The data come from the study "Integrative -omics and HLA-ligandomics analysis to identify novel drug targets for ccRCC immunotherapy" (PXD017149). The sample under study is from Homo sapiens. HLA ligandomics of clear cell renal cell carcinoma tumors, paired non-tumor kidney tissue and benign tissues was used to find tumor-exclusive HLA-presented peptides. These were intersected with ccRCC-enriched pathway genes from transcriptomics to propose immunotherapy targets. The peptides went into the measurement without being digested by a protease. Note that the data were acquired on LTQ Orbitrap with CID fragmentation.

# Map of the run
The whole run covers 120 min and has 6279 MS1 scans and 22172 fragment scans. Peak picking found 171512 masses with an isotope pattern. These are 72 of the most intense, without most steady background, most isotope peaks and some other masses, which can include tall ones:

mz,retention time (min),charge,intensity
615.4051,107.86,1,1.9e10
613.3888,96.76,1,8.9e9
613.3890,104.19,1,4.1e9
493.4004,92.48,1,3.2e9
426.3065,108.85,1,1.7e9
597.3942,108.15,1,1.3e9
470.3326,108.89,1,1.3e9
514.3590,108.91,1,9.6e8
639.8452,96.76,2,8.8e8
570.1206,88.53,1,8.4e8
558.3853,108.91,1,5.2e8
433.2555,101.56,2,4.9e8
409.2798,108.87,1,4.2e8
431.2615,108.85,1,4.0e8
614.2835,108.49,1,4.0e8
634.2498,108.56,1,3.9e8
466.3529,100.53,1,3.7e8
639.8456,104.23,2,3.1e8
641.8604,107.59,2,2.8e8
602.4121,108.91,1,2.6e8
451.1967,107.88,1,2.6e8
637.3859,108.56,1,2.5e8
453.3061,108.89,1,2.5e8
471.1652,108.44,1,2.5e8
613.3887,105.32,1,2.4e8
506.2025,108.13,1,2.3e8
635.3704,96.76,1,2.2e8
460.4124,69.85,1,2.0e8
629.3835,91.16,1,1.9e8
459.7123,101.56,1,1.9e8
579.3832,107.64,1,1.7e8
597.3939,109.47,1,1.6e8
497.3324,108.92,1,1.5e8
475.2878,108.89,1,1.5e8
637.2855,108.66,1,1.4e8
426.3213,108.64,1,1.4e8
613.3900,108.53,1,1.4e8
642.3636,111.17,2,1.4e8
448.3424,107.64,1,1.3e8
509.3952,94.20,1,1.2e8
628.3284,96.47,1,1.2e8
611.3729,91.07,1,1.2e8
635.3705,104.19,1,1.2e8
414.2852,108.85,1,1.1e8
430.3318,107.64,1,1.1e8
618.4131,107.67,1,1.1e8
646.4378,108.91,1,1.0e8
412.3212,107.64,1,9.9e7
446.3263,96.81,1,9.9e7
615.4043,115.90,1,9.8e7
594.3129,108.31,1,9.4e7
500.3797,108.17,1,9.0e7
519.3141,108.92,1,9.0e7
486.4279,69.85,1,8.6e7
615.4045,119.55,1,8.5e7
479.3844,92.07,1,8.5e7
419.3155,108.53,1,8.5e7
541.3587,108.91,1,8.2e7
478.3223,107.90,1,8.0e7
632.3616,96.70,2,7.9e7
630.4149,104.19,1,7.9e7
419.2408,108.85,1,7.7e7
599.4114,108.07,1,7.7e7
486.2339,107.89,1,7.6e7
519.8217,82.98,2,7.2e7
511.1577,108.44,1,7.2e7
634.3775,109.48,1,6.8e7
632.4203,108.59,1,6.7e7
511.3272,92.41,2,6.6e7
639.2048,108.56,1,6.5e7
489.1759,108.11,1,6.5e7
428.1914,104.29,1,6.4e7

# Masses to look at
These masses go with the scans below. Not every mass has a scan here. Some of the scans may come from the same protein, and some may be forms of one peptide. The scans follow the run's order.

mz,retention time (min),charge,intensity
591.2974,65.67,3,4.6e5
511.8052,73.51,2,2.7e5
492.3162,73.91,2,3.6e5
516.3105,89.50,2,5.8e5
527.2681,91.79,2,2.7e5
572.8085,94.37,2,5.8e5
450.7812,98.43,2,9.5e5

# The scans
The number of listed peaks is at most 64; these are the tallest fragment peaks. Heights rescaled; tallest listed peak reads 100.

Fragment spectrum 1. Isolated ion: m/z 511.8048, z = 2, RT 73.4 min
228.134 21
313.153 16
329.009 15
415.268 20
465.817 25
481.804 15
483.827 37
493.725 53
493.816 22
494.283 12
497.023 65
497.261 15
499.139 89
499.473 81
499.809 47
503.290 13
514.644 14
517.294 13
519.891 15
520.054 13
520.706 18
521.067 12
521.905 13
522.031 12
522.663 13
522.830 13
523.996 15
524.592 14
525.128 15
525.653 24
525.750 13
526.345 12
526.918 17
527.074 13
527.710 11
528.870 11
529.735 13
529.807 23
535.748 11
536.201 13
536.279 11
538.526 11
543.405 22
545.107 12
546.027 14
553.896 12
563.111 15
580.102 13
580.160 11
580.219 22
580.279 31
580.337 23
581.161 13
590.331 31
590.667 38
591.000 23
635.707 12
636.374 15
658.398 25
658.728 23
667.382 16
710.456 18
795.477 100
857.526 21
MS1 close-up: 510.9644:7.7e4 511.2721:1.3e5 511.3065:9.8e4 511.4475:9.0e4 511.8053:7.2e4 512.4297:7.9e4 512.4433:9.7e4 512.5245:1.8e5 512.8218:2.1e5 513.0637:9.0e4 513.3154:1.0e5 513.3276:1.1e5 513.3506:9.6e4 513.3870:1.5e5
Ion assignments:
313.153,y2
667.382,y6
795.477,y7
228.134,b2
710.456,b7
857.526,b8
503.290,precursor-NH3++
Candidate sequences: {"VQKIGALFF": 0.98}
Protein: Sodium-coupled neutral amino acid symporter 2 (SLC38A2, Q96QD8)

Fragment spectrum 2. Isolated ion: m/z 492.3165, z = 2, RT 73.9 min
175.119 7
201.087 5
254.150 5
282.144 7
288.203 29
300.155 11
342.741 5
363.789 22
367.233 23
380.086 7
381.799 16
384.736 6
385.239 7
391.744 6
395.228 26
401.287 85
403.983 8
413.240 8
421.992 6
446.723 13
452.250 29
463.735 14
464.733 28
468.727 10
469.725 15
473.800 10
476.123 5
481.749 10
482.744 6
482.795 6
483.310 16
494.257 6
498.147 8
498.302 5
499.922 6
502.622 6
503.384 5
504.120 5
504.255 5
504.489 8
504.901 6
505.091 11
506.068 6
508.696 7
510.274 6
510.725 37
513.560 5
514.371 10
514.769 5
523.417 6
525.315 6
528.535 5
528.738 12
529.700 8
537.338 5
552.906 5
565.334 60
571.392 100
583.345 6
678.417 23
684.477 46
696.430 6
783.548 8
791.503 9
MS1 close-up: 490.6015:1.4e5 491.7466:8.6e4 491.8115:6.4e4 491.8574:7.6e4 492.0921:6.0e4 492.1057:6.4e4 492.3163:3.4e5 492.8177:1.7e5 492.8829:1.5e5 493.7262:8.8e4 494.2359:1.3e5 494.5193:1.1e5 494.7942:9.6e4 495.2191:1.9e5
Ion assignments:
175.119,y1
288.203,y2
401.287,y3
514.371,y4
571.392,y5
684.477,y6
342.741,y6++
783.548,y7
201.087,b2
300.155,b3
413.240,b4
583.345,b6
696.430,b7
282.144,b3-H2O
395.228,b4-H2O
452.250,b5-H2O
565.334,b6-H2O
678.417,b7-H2O
791.503,b8-H2O
483.310,precursor-H2O++
Candidate sequences: {"AEVLGLILR": 0.85, "EAVLGLILR": 0.10}
These differ by one swap of neighbours.
Protein: DNA-dependent protein kinase catalytic subunit (PRKDC, P78527)

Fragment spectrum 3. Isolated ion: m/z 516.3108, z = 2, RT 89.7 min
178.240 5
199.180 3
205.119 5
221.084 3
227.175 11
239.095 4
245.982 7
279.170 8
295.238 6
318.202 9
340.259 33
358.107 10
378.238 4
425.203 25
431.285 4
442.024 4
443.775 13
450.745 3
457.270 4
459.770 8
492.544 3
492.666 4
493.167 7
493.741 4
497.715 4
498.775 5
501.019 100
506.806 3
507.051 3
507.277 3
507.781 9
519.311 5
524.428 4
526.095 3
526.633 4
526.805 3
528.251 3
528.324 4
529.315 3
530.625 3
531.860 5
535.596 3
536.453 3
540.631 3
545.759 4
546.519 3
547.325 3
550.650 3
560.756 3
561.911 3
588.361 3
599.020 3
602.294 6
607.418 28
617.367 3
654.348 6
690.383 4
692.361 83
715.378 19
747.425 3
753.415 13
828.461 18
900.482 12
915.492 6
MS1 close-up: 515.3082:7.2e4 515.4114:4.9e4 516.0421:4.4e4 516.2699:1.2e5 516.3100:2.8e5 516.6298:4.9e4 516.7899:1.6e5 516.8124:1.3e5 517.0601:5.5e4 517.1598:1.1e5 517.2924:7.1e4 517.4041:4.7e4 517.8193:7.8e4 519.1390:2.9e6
Ion assignments:
425.203,y4
692.361,y7
227.175,b2
340.259,b3
607.418,b6
199.180,a2
Candidate sequences: {"LLIPGLATAY": 0.60}
Protein: NADH dehydrogenase [ubiquinone] 1 alpha subcomplex subunit 1 (NDUFA1, O15239), if the peptide is right

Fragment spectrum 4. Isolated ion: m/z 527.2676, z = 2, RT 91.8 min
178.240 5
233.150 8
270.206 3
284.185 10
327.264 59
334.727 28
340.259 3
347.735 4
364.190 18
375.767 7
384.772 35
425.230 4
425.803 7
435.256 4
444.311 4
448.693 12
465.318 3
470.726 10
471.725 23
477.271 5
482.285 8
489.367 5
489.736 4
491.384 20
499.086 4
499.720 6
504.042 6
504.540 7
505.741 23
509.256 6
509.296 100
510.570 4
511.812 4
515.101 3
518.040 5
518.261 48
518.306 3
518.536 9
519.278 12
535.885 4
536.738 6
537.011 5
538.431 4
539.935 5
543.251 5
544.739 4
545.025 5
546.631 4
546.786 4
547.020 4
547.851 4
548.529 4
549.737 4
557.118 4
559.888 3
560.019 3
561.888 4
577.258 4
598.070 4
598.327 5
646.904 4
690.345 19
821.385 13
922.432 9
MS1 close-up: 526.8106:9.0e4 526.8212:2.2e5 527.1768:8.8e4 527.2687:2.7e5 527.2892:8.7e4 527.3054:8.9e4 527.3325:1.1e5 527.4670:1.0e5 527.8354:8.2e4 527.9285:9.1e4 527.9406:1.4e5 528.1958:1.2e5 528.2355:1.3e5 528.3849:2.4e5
Ion assignments:
233.150,y2
364.190,y3
477.271,y4
577.258,b5
690.345,b6
821.385,b7
922.432,b8
518.261,precursor-H2O++
Candidate sequences: {"FSVENIMTL": 0.95}
Protein: Forkhead box protein C2 (FOXC2, Q99958)

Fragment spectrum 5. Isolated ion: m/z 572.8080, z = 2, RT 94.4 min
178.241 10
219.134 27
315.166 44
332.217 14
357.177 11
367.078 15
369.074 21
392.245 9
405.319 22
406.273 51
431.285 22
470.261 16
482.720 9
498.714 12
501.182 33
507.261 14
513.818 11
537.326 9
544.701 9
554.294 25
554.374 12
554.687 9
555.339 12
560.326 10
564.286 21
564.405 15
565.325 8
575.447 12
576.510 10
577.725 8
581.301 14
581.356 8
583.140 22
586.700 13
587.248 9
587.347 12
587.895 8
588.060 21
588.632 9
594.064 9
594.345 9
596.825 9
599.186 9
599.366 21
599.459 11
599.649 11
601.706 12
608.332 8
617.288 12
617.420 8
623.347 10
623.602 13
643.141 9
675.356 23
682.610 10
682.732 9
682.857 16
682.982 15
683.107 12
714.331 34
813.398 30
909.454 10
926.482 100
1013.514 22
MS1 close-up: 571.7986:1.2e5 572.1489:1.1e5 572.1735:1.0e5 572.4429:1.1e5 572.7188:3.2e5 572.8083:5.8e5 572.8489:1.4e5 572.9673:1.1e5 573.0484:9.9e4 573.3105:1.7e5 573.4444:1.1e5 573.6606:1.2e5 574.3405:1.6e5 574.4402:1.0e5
Ion assignments:
219.134,y2
332.217,y3
431.285,y4
560.326,y5
675.356,y6
357.177,b3
470.261,b4
714.331,b6
813.398,b7
926.482,b8
1013.514,b9
909.454,b8-NH3
Candidate sequences: {"NEILDEVISL": 0.98}
Protein: Dynamin-like GTPase OPA1, mitochondrial (OPA1, O60313)

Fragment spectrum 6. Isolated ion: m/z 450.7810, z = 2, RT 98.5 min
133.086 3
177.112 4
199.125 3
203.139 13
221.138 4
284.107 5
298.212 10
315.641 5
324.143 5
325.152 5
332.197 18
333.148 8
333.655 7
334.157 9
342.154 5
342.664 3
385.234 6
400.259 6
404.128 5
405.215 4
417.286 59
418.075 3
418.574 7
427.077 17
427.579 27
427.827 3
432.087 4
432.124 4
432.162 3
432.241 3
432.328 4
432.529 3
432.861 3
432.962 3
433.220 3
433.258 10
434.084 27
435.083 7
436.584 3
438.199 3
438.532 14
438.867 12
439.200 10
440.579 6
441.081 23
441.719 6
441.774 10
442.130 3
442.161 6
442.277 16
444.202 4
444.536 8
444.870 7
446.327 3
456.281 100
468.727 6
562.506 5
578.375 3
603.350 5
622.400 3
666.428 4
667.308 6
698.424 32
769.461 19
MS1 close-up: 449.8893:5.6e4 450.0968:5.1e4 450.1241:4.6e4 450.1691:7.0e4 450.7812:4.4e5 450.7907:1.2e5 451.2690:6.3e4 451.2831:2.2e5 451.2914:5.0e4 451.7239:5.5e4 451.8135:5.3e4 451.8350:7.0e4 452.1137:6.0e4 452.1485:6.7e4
Ion assignments:
203.139,y2
456.281,y5
603.350,y6
298.212,b3
698.424,b7
769.461,b8
441.774,precursor-H2O++
332.197,int ALF
Candidate sequences: {"LALFPGVAL": 0.85}
Protein: Protein disulfide-isomerase A3 (PDIA3, P30101)

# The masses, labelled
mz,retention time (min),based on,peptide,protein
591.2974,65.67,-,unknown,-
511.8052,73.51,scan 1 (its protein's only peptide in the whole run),VQKIGALFF,SLC38A2 (rests on one peptide)
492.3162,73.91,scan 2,AEVLGLILR,PRKDC
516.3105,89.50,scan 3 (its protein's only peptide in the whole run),LLIPGLATAY (uncertain),"NDUFA1, if the peptide is right (rests on one peptide)"
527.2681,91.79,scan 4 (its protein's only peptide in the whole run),FSVENIMTL,FOXC2 (rests on one peptide)
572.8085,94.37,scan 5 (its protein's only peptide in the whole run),NEILDEVISL,OPA1 (rests on one peptide)
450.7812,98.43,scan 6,LALFPGVAL,PDIA3